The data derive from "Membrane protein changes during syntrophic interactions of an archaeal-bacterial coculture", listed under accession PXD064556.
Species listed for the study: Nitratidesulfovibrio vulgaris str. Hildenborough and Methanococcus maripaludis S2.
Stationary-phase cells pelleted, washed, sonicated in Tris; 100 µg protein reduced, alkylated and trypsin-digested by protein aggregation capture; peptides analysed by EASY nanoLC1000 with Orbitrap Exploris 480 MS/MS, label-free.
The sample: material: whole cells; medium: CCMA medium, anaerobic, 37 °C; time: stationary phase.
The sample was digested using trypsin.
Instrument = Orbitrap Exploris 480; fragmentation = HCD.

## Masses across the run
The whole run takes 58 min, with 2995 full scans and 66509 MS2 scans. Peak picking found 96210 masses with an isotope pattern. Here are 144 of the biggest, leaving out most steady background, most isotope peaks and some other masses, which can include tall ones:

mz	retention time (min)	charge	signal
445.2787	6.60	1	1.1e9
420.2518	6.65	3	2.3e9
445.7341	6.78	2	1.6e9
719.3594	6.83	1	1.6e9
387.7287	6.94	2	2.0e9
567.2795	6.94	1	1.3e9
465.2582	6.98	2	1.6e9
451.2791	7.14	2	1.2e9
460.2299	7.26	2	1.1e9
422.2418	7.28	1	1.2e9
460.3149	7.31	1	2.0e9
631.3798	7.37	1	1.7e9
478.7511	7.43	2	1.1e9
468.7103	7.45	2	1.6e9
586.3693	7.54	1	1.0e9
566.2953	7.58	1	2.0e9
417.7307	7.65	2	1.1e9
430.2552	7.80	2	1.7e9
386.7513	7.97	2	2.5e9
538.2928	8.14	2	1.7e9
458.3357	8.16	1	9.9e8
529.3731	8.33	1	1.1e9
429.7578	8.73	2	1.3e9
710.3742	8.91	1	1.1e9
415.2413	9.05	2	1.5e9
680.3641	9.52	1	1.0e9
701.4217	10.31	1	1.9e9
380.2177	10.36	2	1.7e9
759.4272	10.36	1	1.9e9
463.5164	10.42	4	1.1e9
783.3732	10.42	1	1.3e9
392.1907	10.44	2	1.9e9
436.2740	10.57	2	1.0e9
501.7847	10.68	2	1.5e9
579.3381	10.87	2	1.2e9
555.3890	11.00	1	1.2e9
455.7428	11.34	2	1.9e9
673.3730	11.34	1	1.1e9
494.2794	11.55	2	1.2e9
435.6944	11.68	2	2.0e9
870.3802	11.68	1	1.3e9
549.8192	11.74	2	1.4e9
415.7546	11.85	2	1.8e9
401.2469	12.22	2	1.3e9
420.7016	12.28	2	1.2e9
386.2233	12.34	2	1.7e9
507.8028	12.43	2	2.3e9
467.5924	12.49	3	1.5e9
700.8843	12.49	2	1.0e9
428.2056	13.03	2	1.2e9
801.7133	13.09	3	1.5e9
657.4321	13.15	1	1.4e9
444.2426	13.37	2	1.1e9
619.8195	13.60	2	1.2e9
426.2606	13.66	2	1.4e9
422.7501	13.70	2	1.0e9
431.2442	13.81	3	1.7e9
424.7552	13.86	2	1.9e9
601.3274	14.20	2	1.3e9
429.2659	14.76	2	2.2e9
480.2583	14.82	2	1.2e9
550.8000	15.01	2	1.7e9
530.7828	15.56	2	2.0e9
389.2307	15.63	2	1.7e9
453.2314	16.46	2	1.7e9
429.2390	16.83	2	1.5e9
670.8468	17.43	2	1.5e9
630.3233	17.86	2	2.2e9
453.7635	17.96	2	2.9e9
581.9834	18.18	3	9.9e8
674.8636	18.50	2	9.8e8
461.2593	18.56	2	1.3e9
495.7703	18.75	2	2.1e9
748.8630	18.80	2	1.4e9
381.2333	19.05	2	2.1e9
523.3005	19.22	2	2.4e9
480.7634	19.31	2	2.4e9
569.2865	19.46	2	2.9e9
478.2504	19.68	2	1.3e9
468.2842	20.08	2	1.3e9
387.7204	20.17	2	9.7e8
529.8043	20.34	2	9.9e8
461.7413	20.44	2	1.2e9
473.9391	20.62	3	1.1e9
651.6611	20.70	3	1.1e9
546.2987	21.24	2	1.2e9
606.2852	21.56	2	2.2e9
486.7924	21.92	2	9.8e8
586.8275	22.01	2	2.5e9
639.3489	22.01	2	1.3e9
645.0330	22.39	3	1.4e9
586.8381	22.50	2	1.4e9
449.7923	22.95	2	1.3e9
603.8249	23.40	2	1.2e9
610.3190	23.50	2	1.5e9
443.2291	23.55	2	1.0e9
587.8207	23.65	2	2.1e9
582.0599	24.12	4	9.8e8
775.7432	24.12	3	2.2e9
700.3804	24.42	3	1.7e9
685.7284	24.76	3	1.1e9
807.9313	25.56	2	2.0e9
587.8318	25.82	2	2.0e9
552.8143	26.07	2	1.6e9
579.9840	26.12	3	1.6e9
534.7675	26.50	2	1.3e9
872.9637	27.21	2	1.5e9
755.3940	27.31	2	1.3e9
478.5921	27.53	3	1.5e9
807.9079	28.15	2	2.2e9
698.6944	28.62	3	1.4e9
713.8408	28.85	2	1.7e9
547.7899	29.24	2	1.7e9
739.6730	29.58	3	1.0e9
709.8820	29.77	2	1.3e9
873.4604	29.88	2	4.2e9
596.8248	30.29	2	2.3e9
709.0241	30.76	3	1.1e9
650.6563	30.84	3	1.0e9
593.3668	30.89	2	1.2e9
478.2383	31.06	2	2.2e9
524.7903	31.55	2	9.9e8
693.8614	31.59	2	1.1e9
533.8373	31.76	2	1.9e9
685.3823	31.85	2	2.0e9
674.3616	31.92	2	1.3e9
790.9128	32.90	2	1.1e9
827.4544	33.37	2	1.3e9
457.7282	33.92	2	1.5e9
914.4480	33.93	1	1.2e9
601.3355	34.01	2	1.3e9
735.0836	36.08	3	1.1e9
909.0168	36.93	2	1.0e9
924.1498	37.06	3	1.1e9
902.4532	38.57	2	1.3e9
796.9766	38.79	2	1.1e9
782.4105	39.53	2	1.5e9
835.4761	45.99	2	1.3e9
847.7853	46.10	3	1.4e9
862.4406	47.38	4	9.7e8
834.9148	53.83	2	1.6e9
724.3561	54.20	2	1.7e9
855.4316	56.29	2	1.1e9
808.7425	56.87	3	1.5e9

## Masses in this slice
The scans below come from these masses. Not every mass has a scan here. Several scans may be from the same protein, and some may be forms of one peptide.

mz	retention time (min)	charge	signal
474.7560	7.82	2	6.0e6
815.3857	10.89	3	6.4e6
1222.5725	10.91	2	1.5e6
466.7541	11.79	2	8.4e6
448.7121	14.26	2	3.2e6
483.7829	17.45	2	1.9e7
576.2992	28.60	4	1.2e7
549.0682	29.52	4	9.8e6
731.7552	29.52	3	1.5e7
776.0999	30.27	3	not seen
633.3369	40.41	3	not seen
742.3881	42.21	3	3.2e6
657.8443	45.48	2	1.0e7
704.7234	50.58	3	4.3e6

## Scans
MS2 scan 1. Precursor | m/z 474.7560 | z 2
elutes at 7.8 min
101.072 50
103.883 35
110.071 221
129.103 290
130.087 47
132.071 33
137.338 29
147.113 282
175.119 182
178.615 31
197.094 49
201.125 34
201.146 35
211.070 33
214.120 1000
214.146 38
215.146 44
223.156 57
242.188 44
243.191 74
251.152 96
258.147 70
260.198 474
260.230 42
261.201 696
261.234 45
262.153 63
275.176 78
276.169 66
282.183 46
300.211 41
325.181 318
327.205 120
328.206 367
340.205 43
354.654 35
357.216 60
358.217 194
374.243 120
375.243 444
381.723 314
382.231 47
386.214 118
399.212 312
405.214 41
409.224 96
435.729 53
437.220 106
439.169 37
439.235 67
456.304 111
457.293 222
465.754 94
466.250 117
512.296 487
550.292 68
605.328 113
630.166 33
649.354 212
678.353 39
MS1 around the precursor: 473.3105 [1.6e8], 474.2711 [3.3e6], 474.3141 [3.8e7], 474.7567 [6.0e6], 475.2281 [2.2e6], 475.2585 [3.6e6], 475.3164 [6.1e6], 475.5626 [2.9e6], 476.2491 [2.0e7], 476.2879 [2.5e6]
Peptide call: ADLHIHSR
Match probability: 0.99
Alternative assignments: none
Protein: UvrD/REP helicase (Dvul_2483, A0A0H3ACI7, Nitratidesulfovibrio vulgaris)
Peaks accounted for:
101.072 50 = ?
103.883 35 = ?
110.071 221 = immonium H
129.103 290 = ?
130.087 47 = ?
132.071 33 = ?
137.338 29 = ?
147.113 282 = ?
175.119 182 = y1
178.615 31 = ?
197.094 49 = ?
201.125 34 = ?
201.146 35 = ?
211.070 33 = ?
214.120 1000 = ?
214.146 38 = ?
215.146 44 = ?
223.156 57 = ?
242.188 44 = ?
243.191 74 = ?
251.152 96 = ?
258.147 70 = ?
260.198 474 = ?
260.230 42 = ?
261.201 696 = ?
261.234 45 = ?
262.153 63 = y2
275.176 78 = ?
276.169 66 = ?
282.183 46 = ?
300.211 41 = ?
325.181 318 = y5++
327.205 120 = ?
328.206 367 = ?
340.205 43 = ?
354.654 35 = ?
357.216 60 = ?
358.217 194 = ?
374.243 120 = ?
375.243 444 = ?
381.723 314 = y6++
382.231 47 = ?
386.214 118 = ?
399.212 312 = y3
405.214 41 = ?
409.224 96 = ?
435.729 53 = ?
437.220 106 = b4
439.169 37 = ?
439.235 67 = y7++
456.304 111 = ?
457.293 222 = ?
465.754 94 = p-H2O++
466.250 117 = ?
512.296 487 = y4
550.292 68 = ?
605.328 113 = ?
630.166 33 = ?
649.354 212 = y5
678.353 39 = ?

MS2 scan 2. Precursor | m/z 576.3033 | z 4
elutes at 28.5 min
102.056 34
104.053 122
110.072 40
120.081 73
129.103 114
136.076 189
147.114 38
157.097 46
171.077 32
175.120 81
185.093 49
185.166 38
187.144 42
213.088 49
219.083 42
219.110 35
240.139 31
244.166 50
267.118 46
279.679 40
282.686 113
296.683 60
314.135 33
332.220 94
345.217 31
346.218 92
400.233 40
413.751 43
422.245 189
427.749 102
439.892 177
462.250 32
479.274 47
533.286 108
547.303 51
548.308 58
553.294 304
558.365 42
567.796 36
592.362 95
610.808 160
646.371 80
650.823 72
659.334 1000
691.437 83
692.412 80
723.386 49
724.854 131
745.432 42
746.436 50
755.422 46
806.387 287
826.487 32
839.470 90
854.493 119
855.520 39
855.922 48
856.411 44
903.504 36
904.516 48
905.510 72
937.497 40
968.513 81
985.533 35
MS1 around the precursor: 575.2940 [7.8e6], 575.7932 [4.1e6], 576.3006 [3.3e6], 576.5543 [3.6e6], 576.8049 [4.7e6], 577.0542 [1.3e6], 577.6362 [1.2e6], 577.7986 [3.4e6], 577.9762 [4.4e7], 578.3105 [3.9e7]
Peptide call: KVHNIVYMPDFDAVDRLNR
Match probability: 0.99
Alternative assignments: none
Protein: UvrD/REP helicase (Dvul_2483, A0A0H3ACI7, Nitratidesulfovibrio vulgaris)
Peaks accounted for:
102.056 34 = ?
104.053 122 = immonium M
110.072 40 = immonium H
120.081 73 = immonium F
129.103 114 = ?
136.076 189 = immonium Y
147.114 38 = ?
157.097 46 = ?
171.077 32 = ?
175.120 81 = y1
185.093 49 = internal PD-CO
185.166 38 = ?
187.144 42 = ?
213.088 49 = internal PD
219.083 42 = ?
219.110 35 = ?
240.139 31 = b4++
244.166 50 = ?
267.118 46 = ?
279.679 40 = y4++
282.686 113 = ?
296.683 60 = b5++
314.135 33 = ?
332.220 94 = ?
345.217 31 = ?
346.218 92 = b6++
400.233 40 = ?
413.751 43 = ?
422.245 189 = y7++
427.749 102 = b7++
439.892 177 = y11+++
462.250 32 = b4-NH3
479.274 47 = b4
533.286 108 = b9-NH3++
547.303 51 = ?
548.308 58 = ?
553.294 304 = y9++
558.365 42 = ?
567.796 36 = ?
592.362 95 = b5
610.808 160 = y10++
646.371 80 = ?
650.823 72 = y11-NH3++
659.334 1000 = y11++
691.437 83 = ?
692.412 80 = ?
723.386 49 = ?
724.854 131 = y12++
745.432 42 = ?
746.436 50 = ?
755.422 46 = y6-NH3
806.387 287 = y13++
826.487 32 = ?
839.470 90 = ?
854.493 119 = b7
855.520 39 = ?
855.922 48 = y14++
856.411 44 = ?
903.504 36 = ?
904.516 48 = ?
905.510 72 = ?
937.497 40 = ?
968.513 81 = b8-NH3
985.533 35 = b8
Probably co-isolated: DMGTVVFPGAR [z=2] - 400.23 [y4], 547.30 [y5], 646.37 [y6], 903.50 [y9]

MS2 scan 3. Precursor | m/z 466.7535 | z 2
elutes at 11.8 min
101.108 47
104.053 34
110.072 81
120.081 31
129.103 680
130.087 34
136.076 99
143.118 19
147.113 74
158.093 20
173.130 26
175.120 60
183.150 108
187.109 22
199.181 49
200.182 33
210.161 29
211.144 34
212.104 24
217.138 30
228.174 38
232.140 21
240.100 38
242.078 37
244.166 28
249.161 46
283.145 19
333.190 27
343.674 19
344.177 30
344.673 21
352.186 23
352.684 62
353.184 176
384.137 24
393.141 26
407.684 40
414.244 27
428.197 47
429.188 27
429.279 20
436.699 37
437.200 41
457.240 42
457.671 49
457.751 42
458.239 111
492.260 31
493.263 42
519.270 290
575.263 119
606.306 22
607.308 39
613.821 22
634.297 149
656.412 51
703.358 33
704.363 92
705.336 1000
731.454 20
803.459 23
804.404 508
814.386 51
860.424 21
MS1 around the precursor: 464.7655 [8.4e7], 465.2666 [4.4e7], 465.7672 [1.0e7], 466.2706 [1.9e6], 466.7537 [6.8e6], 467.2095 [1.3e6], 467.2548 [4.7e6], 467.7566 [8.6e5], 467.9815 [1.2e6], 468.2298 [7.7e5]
Peptide call: KVADWTGR
Match probability: 0.99
Alternative assignments: none
Protein: a variant or close relative of UvrD/REP helicase (Dvul_2483, A0A0H3ACI7, Nitratidesulfovibrio vulgaris)
Peaks accounted for:
101.108 47 = a1
104.053 34 = ?
110.072 81 = ?
120.081 31 = ?
129.103 680 = ?
130.087 34 = ?
136.076 99 = ?
143.118 19 = ?
147.113 74 = ?
158.093 20 = y1-NH3
173.130 26 = ?
175.120 60 = y1
183.150 108 = ?
187.109 22 = ?
199.181 49 = ?
200.182 33 = ?
210.161 29 = b2-H2O
211.144 34 = b2-NH3
212.104 24 = ?
217.138 30 = ?
228.174 38 = b2
232.140 21 = y2
240.100 38 = ?
242.078 37 = ?
244.166 28 = ?
249.161 46 = ?
283.145 19 = ?
333.190 27 = y3
343.674 19 = ?
344.177 30 = ?
344.673 21 = ?
352.186 23 = ?
352.684 62 = ?
353.184 176 = ?
384.137 24 = ?
393.141 26 = ?
407.684 40 = ?
414.244 27 = ?
428.197 47 = ?
429.188 27 = ?
429.279 20 = ?
436.699 37 = ?
437.200 41 = ?
457.240 42 = ?
457.671 49 = ?
457.751 42 = p-H2O++
458.239 111 = p-NH3++
492.260 31 = ?
493.263 42 = ?
519.270 290 = y4
575.263 119 = ?
606.306 22 = ?
607.308 39 = ?
613.821 22 = ?
634.297 149 = y5
656.412 51 = ?
703.358 33 = ?
704.363 92 = ?
705.336 1000 = y6
731.454 20 = ?
803.459 23 = ?
804.404 508 = y7
814.386 51 = ?
860.424 21 = ?

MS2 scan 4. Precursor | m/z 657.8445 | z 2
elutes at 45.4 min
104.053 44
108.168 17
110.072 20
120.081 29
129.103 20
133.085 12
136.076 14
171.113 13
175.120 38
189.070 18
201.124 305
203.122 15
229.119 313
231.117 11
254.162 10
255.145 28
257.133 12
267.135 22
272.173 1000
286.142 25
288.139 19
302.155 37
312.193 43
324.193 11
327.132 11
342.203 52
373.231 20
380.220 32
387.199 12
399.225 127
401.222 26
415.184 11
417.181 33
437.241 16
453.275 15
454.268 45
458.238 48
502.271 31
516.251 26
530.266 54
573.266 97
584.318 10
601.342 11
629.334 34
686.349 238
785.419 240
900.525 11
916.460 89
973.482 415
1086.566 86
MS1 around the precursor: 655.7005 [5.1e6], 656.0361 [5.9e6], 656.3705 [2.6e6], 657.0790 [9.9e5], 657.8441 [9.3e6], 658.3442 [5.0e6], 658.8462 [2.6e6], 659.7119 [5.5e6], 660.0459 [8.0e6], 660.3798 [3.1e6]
Peptide call: DLLGMVLDADPR
Match probability: 0.99
Alternative assignments: none
Protein: UvrD/REP helicase (Dvul_2483, A0A0H3ACI7, Nitratidesulfovibrio vulgaris)
Peaks accounted for:
104.053 44 = immonium M
108.168 17 = ?
110.072 20 = ?
120.081 29 = ?
129.103 20 = ?
133.085 12 = ?
136.076 14 = ?
171.113 13 = internal LG
175.120 38 = y1
189.070 18 = internal GM
201.124 305 = a2
203.122 15 = internal MV-CO
229.119 313 = b2
231.117 11 = internal MV
254.162 10 = y2-H2O
255.145 28 = y2-NH3
257.133 12 = ?
267.135 22 = ?
272.173 1000 = y2
286.142 25 = ?
288.139 19 = internal GMV
302.155 37 = internal LGM
312.193 43 = ?
324.193 11 = b3-H2O
327.132 11 = ?
342.203 52 = b3
373.231 20 = ?
380.220 32 = ?
387.199 12 = y3
399.225 127 = b4
401.222 26 = internal LGMV
415.184 11 = internal LDAD
417.181 33 = ?
437.241 16 = ?
453.275 15 = ?
454.268 45 = ?
458.238 48 = y4
502.271 31 = a5
516.251 26 = ?
530.266 54 = b5
573.266 97 = y5
584.318 10 = ?
601.342 11 = a6
629.334 34 = b6
686.349 238 = y6
785.419 240 = y7
900.525 11 = ?
916.460 89 = y8
973.482 415 = y9
1086.566 86 = y10

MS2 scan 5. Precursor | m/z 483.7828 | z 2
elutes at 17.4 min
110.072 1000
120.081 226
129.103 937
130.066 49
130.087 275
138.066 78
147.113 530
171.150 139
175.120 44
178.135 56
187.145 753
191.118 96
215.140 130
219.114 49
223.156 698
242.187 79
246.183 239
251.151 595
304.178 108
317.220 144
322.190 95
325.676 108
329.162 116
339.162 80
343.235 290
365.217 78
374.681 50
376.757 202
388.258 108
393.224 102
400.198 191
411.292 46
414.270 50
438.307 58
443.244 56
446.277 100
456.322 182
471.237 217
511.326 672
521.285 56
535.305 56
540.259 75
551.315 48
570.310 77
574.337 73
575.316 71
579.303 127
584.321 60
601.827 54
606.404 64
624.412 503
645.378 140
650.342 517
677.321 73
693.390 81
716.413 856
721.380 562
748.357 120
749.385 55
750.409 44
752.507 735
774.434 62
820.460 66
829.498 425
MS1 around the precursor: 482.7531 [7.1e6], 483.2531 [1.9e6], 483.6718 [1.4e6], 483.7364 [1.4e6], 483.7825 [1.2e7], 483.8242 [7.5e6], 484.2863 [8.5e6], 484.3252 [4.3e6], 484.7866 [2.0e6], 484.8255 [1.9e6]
Peptide call: HLAAWAAVK
Match probability: 0.99
Alternative assignments: none
Protein: UvrD/REP helicase (Dvul_2483, A0A0H3ACI7, Nitratidesulfovibrio vulgaris)
Peaks accounted for:
110.072 1000 = immonium H
120.081 226 = ?
129.103 937 = y1-H2O
130.066 49 = ?
130.087 275 = y1-NH3
138.066 78 = ?
147.113 530 = y1
171.150 139 = ?
175.120 44 = ?
178.135 56 = ?
187.145 753 = ?
191.118 96 = ?
215.140 130 = ?
219.114 49 = ?
223.156 698 = a2
242.187 79 = ?
246.183 239 = y2
251.151 595 = b2
304.178 108 = b3-H2O
317.220 144 = y3
322.190 95 = b3
325.676 108 = b6++
329.162 116 = internal AAW
339.162 80 = ?
343.235 290 = ?
365.217 78 = ?
374.681 50 = ?
376.757 202 = ?
388.258 108 = y4
393.224 102 = b4
400.198 191 = internal AAWA
411.292 46 = ?
414.270 50 = ?
438.307 58 = ?
443.244 56 = ?
446.277 100 = ?
456.322 182 = ?
471.237 217 = ?
511.326 672 = ?
521.285 56 = ?
535.305 56 = ?
540.259 75 = ?
551.315 48 = a5
570.310 77 = ?
574.337 73 = y5
575.316 71 = ?
579.303 127 = b5
584.321 60 = ?
601.827 54 = ?
606.404 64 = ?
624.412 503 = ?
645.378 140 = y6
650.342 517 = b6
677.321 73 = ?
693.390 81 = a7
716.413 856 = y7
721.380 562 = b7
748.357 120 = ?
749.385 55 = ?
750.409 44 = ?
752.507 735 = ?
774.434 62 = ?
820.460 66 = b8
829.498 425 = y8
Probably co-isolated: TIKLPAPVK [z=2] - 215.14 [b2], 343.24 [b3], 414.27 [y4], 456.32 [b4], 511.33 [y5], 624.41 [b6], 752.51 [y7]

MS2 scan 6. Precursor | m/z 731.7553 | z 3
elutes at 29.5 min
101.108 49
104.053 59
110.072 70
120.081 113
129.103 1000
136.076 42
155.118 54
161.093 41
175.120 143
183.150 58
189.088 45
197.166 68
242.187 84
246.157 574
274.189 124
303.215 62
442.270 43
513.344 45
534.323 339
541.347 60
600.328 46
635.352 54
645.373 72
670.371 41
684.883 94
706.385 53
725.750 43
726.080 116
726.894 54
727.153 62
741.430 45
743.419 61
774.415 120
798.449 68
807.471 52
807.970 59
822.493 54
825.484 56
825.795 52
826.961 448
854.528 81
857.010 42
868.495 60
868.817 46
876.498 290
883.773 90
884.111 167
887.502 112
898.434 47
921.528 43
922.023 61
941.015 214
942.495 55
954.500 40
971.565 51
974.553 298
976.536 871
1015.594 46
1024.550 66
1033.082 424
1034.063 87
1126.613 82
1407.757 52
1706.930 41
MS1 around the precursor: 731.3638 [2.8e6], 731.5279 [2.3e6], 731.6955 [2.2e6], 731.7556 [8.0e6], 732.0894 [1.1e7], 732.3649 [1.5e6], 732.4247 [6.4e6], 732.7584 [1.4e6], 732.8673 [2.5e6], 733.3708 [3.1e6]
Peptide call: KLAEVGNLVSDGRPILGLDAR
Match probability: 0.99
Alternative assignments: none
Protein: UvrD/REP helicase (Dvul_2483, A0A0H3ACI7, Nitratidesulfovibrio vulgaris)
Peaks accounted for:
101.108 49 = a1
104.053 59 = ?
110.072 70 = ?
120.081 113 = ?
129.103 1000 = ?
136.076 42 = ?
155.118 54 = ?
161.093 41 = ?
175.120 143 = y1
183.150 58 = ?
189.088 45 = ?
197.166 68 = ?
242.187 84 = b2
246.157 574 = y2
274.189 124 = ?
303.215 62 = ?
442.270 43 = b4
513.344 45 = ?
534.323 339 = y10++
541.347 60 = ?
600.328 46 = ?
635.352 54 = y12++
645.373 72 = ?
670.371 41 = b13++
684.883 94 = y13++
706.385 53 = ?
725.750 43 = p-H2O+++
726.080 116 = p-NH3+++
726.894 54 = ?
727.153 62 = ?
741.430 45 = y14++
743.419 61 = ?
774.415 120 = ?
798.449 68 = y15++
807.471 52 = b8-H2O
807.970 59 = ?
822.493 54 = ?
825.484 56 = b8
825.795 52 = ?
826.961 448 = y16++
854.528 81 = ?
857.010 42 = ?
868.495 60 = ?
868.817 46 = ?
876.498 290 = y17++
883.773 90 = ?
884.111 167 = ?
887.502 112 = ?
898.434 47 = ?
921.528 43 = ?
922.023 61 = ?
941.015 214 = y18++
942.495 55 = ?
954.500 40 = ?
971.565 51 = ?
974.553 298 = b19++
976.536 871 = y19++
1015.594 46 = ?
1024.550 66 = ?
1033.082 424 = y20++
1034.063 87 = ?
1126.613 82 = b11
1407.757 52 = ?
1706.930 41 = ?

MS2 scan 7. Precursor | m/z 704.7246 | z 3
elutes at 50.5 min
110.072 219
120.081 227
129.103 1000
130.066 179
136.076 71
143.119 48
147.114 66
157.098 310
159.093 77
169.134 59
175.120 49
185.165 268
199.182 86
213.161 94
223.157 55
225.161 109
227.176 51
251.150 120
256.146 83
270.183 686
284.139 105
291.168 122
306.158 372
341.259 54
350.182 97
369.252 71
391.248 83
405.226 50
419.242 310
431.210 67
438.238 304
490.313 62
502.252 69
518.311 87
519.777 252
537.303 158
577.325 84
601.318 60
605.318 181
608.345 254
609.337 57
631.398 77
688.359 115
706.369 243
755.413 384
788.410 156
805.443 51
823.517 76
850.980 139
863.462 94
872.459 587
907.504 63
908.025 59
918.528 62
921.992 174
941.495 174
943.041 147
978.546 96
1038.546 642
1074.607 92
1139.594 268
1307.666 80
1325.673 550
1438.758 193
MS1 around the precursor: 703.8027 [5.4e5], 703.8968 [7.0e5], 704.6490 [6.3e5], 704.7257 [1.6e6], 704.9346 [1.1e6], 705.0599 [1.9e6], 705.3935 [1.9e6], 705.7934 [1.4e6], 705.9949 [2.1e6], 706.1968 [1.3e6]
Peptide call: GVLVPAHIWTPWFAVFGSK
Match probability: 0.99
Alternative assignments: none
Protein: UvrD/REP helicase (Dvul_2483, A0A0H3ACI7, Nitratidesulfovibrio vulgaris)
Peaks accounted for:
110.072 219 = immonium H
120.081 227 = immonium F
129.103 1000 = a2
130.066 179 = ?
136.076 71 = ?
143.119 48 = ?
147.114 66 = y1
157.098 310 = b2
159.093 77 = immonium W
169.134 59 = ?
175.120 49 = ?
185.165 268 = internal VL-CO
199.182 86 = ?
213.161 94 = internal VL
223.157 55 = internal HI-CO
225.161 109 = ?
227.176 51 = ?
251.150 120 = internal HI
256.146 83 = internal PW-CO
270.183 686 = b3
284.139 105 = internal PW
291.168 122 = y3
306.158 372 = internal PAH
341.259 54 = a4
350.182 97 = ?
369.252 71 = b4
391.248 83 = ?
405.226 50 = internal VPAH
419.242 310 = internal PAHI
431.210 67 = internal PWF
438.238 304 = y4
490.313 62 = ?
502.252 69 = ?
518.311 87 = ?
519.777 252 = y9++
537.303 158 = y5
577.325 84 = ?
601.318 60 = internal PWFAV
605.318 181 = internal PAHIW
608.345 254 = y6
609.337 57 = ?
631.398 77 = ?
688.359 115 = ?
706.369 243 = internal PAHIWT
755.413 384 = y7
788.410 156 = y13++
805.443 51 = ?
823.517 76 = ?
850.980 139 = ?
863.462 94 = y15-H2O++
872.459 587 = y15++
907.504 63 = ?
908.025 59 = ?
918.528 62 = ?
921.992 174 = y16++
941.495 174 = y8
943.041 147 = ?
978.546 96 = ?
1038.546 642 = y9
1074.607 92 = b10
1139.594 268 = y10
1307.666 80 = y11-H2O
1325.673 550 = y11
1438.758 193 = y12

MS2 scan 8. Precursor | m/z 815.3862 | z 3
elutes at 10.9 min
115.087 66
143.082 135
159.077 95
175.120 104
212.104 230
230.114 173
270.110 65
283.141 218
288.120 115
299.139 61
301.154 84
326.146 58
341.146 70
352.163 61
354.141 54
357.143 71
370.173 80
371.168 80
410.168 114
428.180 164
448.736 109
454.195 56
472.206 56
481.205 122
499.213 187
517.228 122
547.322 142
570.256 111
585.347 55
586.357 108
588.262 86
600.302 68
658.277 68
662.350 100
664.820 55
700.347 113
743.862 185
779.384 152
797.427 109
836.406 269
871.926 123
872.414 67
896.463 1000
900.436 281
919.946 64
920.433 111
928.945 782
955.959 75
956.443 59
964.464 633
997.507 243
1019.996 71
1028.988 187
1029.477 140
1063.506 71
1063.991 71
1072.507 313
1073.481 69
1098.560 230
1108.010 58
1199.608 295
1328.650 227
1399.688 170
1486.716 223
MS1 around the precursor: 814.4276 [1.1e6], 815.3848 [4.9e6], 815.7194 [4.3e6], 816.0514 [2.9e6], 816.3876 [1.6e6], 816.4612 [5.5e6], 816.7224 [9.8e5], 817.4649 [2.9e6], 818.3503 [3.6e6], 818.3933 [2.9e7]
Peptide call: AASASEAGGANASAETTTPHDTTAVR
Match probability: 0.99
Alternative assignments: none
Protein: a variant or close relative of UvrD/REP helicase (Dvul_2483, A0A0H3ACI7, Nitratidesulfovibrio vulgaris)
Peaks accounted for:
115.087 66 = a2
143.082 135 = b2
159.077 95 = internal AS
175.120 104 = y1
212.104 230 = b3-H2O
230.114 173 = b3
270.110 65 = internal ASE-H2O
283.141 218 = b4-H2O
288.120 115 = internal ASE
299.139 61 = ?
301.154 84 = b4
326.146 58 = ?
341.146 70 = ?
352.163 61 = ?
354.141 54 = internal HDT
357.143 71 = ?
370.173 80 = b5-H2O
371.168 80 = ?
410.168 114 = ?
428.180 164 = ?
448.736 109 = y8++
454.195 56 = ?
472.206 56 = ?
481.205 122 = ?
499.213 187 = b6-H2O
517.228 122 = b6
547.322 142 = y5
570.256 111 = b7-H2O
585.347 55 = ?
586.357 108 = ?
588.262 86 = b7
600.302 68 = y11++
658.277 68 = ?
662.350 100 = y6
664.820 55 = ?
700.347 113 = y13++
743.862 185 = y14++
779.384 152 = y15++
797.427 109 = ?
836.406 269 = y16++
871.926 123 = y17++
872.414 67 = ?
896.463 1000 = y8
900.436 281 = y18++
919.946 64 = y19-H2O++
920.433 111 = y19-NH3++
928.945 782 = y19++
955.959 75 = y20-NH3++
956.443 59 = ?
964.464 633 = y20++
997.507 243 = y9
1019.996 71 = ?
1028.988 187 = y21++
1029.477 140 = ?
1063.506 71 = y22-H2O++
1063.991 71 = y22-NH3++
1072.507 313 = y22++
1073.481 69 = ?
1098.560 230 = y10
1108.010 58 = y23++
1199.608 295 = y11
1328.650 227 = y12
1399.688 170 = y13
1486.716 223 = y14

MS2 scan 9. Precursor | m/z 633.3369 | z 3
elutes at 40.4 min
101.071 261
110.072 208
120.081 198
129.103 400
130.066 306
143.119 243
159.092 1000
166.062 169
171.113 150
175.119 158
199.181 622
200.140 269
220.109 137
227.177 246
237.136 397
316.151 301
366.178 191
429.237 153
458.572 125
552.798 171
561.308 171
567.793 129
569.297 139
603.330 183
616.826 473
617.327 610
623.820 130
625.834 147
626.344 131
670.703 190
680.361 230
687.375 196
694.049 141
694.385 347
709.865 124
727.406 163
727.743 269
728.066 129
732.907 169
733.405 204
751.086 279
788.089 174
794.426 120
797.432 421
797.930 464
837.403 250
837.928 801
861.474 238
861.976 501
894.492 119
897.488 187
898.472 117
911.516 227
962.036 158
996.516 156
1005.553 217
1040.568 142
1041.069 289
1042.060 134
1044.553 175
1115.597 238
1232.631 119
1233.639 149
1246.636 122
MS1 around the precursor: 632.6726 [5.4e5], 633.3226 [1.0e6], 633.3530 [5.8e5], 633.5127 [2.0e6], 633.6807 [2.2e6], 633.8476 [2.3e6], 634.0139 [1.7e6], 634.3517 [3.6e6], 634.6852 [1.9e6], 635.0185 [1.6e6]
Peptide call: not identified

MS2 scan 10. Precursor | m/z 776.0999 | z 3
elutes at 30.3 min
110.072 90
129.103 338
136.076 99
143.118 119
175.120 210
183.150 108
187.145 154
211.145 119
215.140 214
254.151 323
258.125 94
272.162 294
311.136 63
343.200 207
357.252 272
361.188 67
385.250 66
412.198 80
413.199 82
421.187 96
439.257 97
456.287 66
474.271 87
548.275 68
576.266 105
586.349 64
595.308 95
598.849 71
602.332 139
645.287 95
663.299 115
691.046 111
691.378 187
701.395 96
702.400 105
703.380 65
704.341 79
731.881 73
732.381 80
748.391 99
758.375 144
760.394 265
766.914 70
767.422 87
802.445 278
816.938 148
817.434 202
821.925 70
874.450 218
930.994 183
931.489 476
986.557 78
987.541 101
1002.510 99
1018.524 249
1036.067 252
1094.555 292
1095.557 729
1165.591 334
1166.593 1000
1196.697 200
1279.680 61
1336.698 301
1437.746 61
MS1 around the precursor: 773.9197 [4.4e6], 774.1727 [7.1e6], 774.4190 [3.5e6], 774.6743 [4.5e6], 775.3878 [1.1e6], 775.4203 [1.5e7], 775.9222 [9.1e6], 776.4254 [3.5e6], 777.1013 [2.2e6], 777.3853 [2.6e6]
Peptide call: AALPLLDLGGAASAPAVHDTPGRR
Match probability: 0.90
Alternative assignments: none
Protein: a variant or close relative of UvrD/REP helicase (Dvul_2483, A0A0H3ACI7, Nitratidesulfovibrio vulgaris)
Peaks accounted for:
110.072 90 = immonium H
129.103 338 = ?
136.076 99 = ?
143.118 119 = ?
175.120 210 = y1
183.150 108 = ?
187.145 154 = ?
211.145 119 = ?
215.140 214 = ?
254.151 323 = ?
258.125 94 = ?
272.162 294 = ?
311.136 63 = ?
343.200 207 = ?
357.252 272 = ?
361.188 67 = ?
385.250 66 = ?
412.198 80 = ?
413.199 82 = ?
421.187 96 = ?
439.257 97 = ?
456.287 66 = ?
474.271 87 = ?
548.275 68 = ?
576.266 105 = ?
586.349 64 = y5
595.308 95 = ?
598.849 71 = ?
602.332 139 = ?
645.287 95 = ?
663.299 115 = ?
691.046 111 = y21+++
691.378 187 = y21+++ M+1
701.395 96 = ?
702.400 105 = ?
703.380 65 = y14++
704.341 79 = ?
731.881 73 = y15++
732.381 80 = y15++ M+1
748.391 99 = ?
758.375 144 = ?
760.394 265 = y16++
766.914 70 = ?
767.422 87 = ?
802.445 278 = ?
816.938 148 = y17++
817.434 202 = y17++ M+1
821.925 70 = ?
874.450 218 = y18++
930.994 183 = y19++
931.489 476 = ?
986.557 78 = ?
987.541 101 = y20++
1002.510 99 = ?
1018.524 249 = ?
1036.067 252 = y21++
1094.555 292 = ?
1095.557 729 = ?
1165.591 334 = ?
1166.593 1000 = ?
1196.697 200 = ?
1279.680 61 = ?
1336.698 301 = ?
1437.746 61 = ?
Probably co-isolated: ITGIAYETVQLADR [z=2] - 215.14 [b2], 272.16 [b3], 361.19 [y3], 385.25 [b4], 456.29 [b5], 474.27 [y4], 602.33 [y5], 701.40 [y6], 748.39 [b7], 802.45 [y7], 931.49 [y8], 1094.56 [y9], 1165.59 [y10]

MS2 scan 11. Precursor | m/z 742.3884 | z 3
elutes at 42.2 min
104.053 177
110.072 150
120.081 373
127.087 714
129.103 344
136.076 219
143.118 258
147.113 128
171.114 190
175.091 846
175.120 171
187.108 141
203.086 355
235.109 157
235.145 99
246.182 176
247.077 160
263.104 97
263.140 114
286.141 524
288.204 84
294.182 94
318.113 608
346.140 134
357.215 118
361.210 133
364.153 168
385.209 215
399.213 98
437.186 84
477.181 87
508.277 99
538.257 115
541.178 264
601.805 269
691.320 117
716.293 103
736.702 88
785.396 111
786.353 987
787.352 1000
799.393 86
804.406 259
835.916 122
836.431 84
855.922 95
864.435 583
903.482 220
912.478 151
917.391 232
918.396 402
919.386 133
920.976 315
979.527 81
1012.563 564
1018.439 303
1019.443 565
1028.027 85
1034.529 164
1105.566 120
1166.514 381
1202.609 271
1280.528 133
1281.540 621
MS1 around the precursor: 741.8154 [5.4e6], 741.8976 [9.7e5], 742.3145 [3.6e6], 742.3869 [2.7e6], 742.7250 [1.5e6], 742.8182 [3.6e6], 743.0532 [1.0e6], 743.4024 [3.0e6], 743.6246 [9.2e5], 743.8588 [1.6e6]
Peptide call: GIDVLGTGDFTHPQWLAELR
Match probability: 0.90
Alternative assignments: none
Protein: UvrD/REP helicase (Dvul_2483, A0A0H3ACI7, Nitratidesulfovibrio vulgaris)
Peaks accounted for:
104.053 177 = ?
110.072 150 = immonium H
120.081 373 = immonium F
127.087 714 = ?
129.103 344 = ?
136.076 219 = ?
143.118 258 = a2
147.113 128 = ?
171.114 190 = b2
175.091 846 = ?
175.120 171 = y1
187.108 141 = ?
203.086 355 = ?
235.109 157 = ?
235.145 99 = ?
246.182 176 = ?
247.077 160 = ?
263.104 97 = ?
263.140 114 = ?
286.141 524 = b3
288.204 84 = y2
294.182 94 = ?
318.113 608 = ?
346.140 134 = internal DFT-H2O
357.215 118 = a4
361.210 133 = ?
364.153 168 = internal DFT
385.209 215 = b4
399.213 98 = ?
437.186 84 = ?
477.181 87 = ?
508.277 99 = ?
538.257 115 = ?
541.178 264 = ?
601.805 269 = ?
691.320 117 = ?
716.293 103 = ?
736.702 88 = ?
785.396 111 = y13++
786.353 987 = ?
787.352 1000 = ?
799.393 86 = ?
804.406 259 = ?
835.916 122 = y14++
836.431 84 = ?
855.922 95 = y15-NH3++
864.435 583 = y15++
903.482 220 = ?
912.478 151 = ?
917.391 232 = ?
918.396 402 = ?
919.386 133 = ?
920.976 315 = y16++
979.527 81 = ?
1012.563 564 = y8
1018.439 303 = ?
1019.443 565 = ?
1028.027 85 = y18++
1034.529 164 = ?
1105.566 120 = ?
1166.514 381 = ?
1202.609 271 = ?
1280.528 133 = ?
1281.540 621 = ?

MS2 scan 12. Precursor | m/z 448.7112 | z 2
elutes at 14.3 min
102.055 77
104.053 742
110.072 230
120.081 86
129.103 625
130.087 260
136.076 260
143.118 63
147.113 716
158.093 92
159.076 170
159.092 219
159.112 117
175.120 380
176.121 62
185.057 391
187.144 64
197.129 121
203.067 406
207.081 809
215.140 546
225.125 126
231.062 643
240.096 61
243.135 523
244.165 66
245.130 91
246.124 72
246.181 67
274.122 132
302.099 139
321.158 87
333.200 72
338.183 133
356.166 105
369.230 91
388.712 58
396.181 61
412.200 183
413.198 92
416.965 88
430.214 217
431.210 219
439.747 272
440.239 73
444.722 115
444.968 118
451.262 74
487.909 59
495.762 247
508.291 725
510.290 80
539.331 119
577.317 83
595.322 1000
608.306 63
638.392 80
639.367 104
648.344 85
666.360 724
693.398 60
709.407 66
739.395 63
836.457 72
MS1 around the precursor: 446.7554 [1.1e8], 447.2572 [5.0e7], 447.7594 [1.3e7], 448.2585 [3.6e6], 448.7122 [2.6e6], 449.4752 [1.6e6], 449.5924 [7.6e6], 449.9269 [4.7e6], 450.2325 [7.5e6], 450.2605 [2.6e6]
Peptide call: DDASGLYR
Match probability: 0.99
Alternative assignments: none
Protein: UvrD/REP helicase (Dvul_2483, A0A0H3ACI7, Nitratidesulfovibrio vulgaris)
Peaks accounted for:
102.055 77 = ?
104.053 742 = ?
110.072 230 = ?
120.081 86 = ?
129.103 625 = ?
130.087 260 = ?
136.076 260 = immonium Y
143.118 63 = ?
147.113 716 = ?
158.093 92 = y1-NH3
159.076 170 = ?
159.092 219 = ?
159.112 117 = ?
175.120 380 = y1
176.121 62 = y1 M+1
185.057 391 = ?
187.144 64 = ?
197.129 121 = ?
203.067 406 = a2
207.081 809 = ?
215.140 546 = ?
225.125 126 = ?
231.062 643 = b2
240.096 61 = ?
243.135 523 = ?
244.165 66 = ?
245.130 91 = ?
246.124 72 = ?
246.181 67 = ?
274.122 132 = ?
302.099 139 = b3
321.158 87 = y2-NH3
333.200 72 = ?
338.183 133 = y2
356.166 105 = ?
369.230 91 = ?
388.712 58 = ?
396.181 61 = ?
412.200 183 = ?
413.198 92 = ?
416.965 88 = ?
430.214 217 = ?
431.210 219 = ?
439.747 272 = ?
440.239 73 = ?
444.722 115 = ?
444.968 118 = ?
451.262 74 = ?
487.909 59 = ?
495.762 247 = ?
508.291 725 = y4
510.290 80 = ?
539.331 119 = ?
577.317 83 = y5-H2O
595.322 1000 = y5
608.306 63 = ?
638.392 80 = ?
639.367 104 = ?
648.344 85 = y6-H2O
666.360 724 = y6
693.398 60 = ?
709.407 66 = ?
739.395 63 = ?
836.457 72 = ?

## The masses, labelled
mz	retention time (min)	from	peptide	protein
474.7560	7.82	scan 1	ADLHIHSR	UvrD/REP helicase (A0A0H3ACI7)
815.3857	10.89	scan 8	AASASEAGGANASAETTTPHDTTAVR	a variant or close relative of UvrD/REP helicase (A0A0H3ACI7)
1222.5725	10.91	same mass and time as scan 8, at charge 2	AASASEAGGANASAETTTPHDTTAVR	a variant or close relative of UvrD/REP helicase (A0A0H3ACI7)
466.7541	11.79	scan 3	KVADWTGR	a variant or close relative of UvrD/REP helicase (A0A0H3ACI7)
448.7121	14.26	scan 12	DDASGLYR	UvrD/REP helicase (A0A0H3ACI7)
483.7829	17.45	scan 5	HLAAWAAVK	UvrD/REP helicase (A0A0H3ACI7)
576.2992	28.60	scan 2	KVHNIVYMPDFDAVDRLNR	UvrD/REP helicase (A0A0H3ACI7)
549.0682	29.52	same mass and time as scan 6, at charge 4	KLAEVGNLVSDGRPILGLDAR	UvrD/REP helicase (A0A0H3ACI7)
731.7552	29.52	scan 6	KLAEVGNLVSDGRPILGLDAR	UvrD/REP helicase (A0A0H3ACI7)
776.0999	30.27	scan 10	AALPLLDLGGAASAPAVHDTPGRR	a variant or close relative of UvrD/REP helicase (A0A0H3ACI7)
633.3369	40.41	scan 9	unknown	-
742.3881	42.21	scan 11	GIDVLGTGDFTHPQWLAELR	UvrD/REP helicase (A0A0H3ACI7)
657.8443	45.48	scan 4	DLLGMVLDADPR	UvrD/REP helicase (A0A0H3ACI7)
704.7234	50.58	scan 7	GVLVPAHIWTPWFAVFGSK	UvrD/REP helicase (A0A0H3ACI7)

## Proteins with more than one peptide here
- Scans 1, 2, 3, 4, 5, 6, 7, 8, 10, 11 and 12: 11 peptides of UvrD/REP helicase (Dvul_2483, A0A0H3ACI7, Nitratidesulfovibrio vulgaris) or of its close relatives.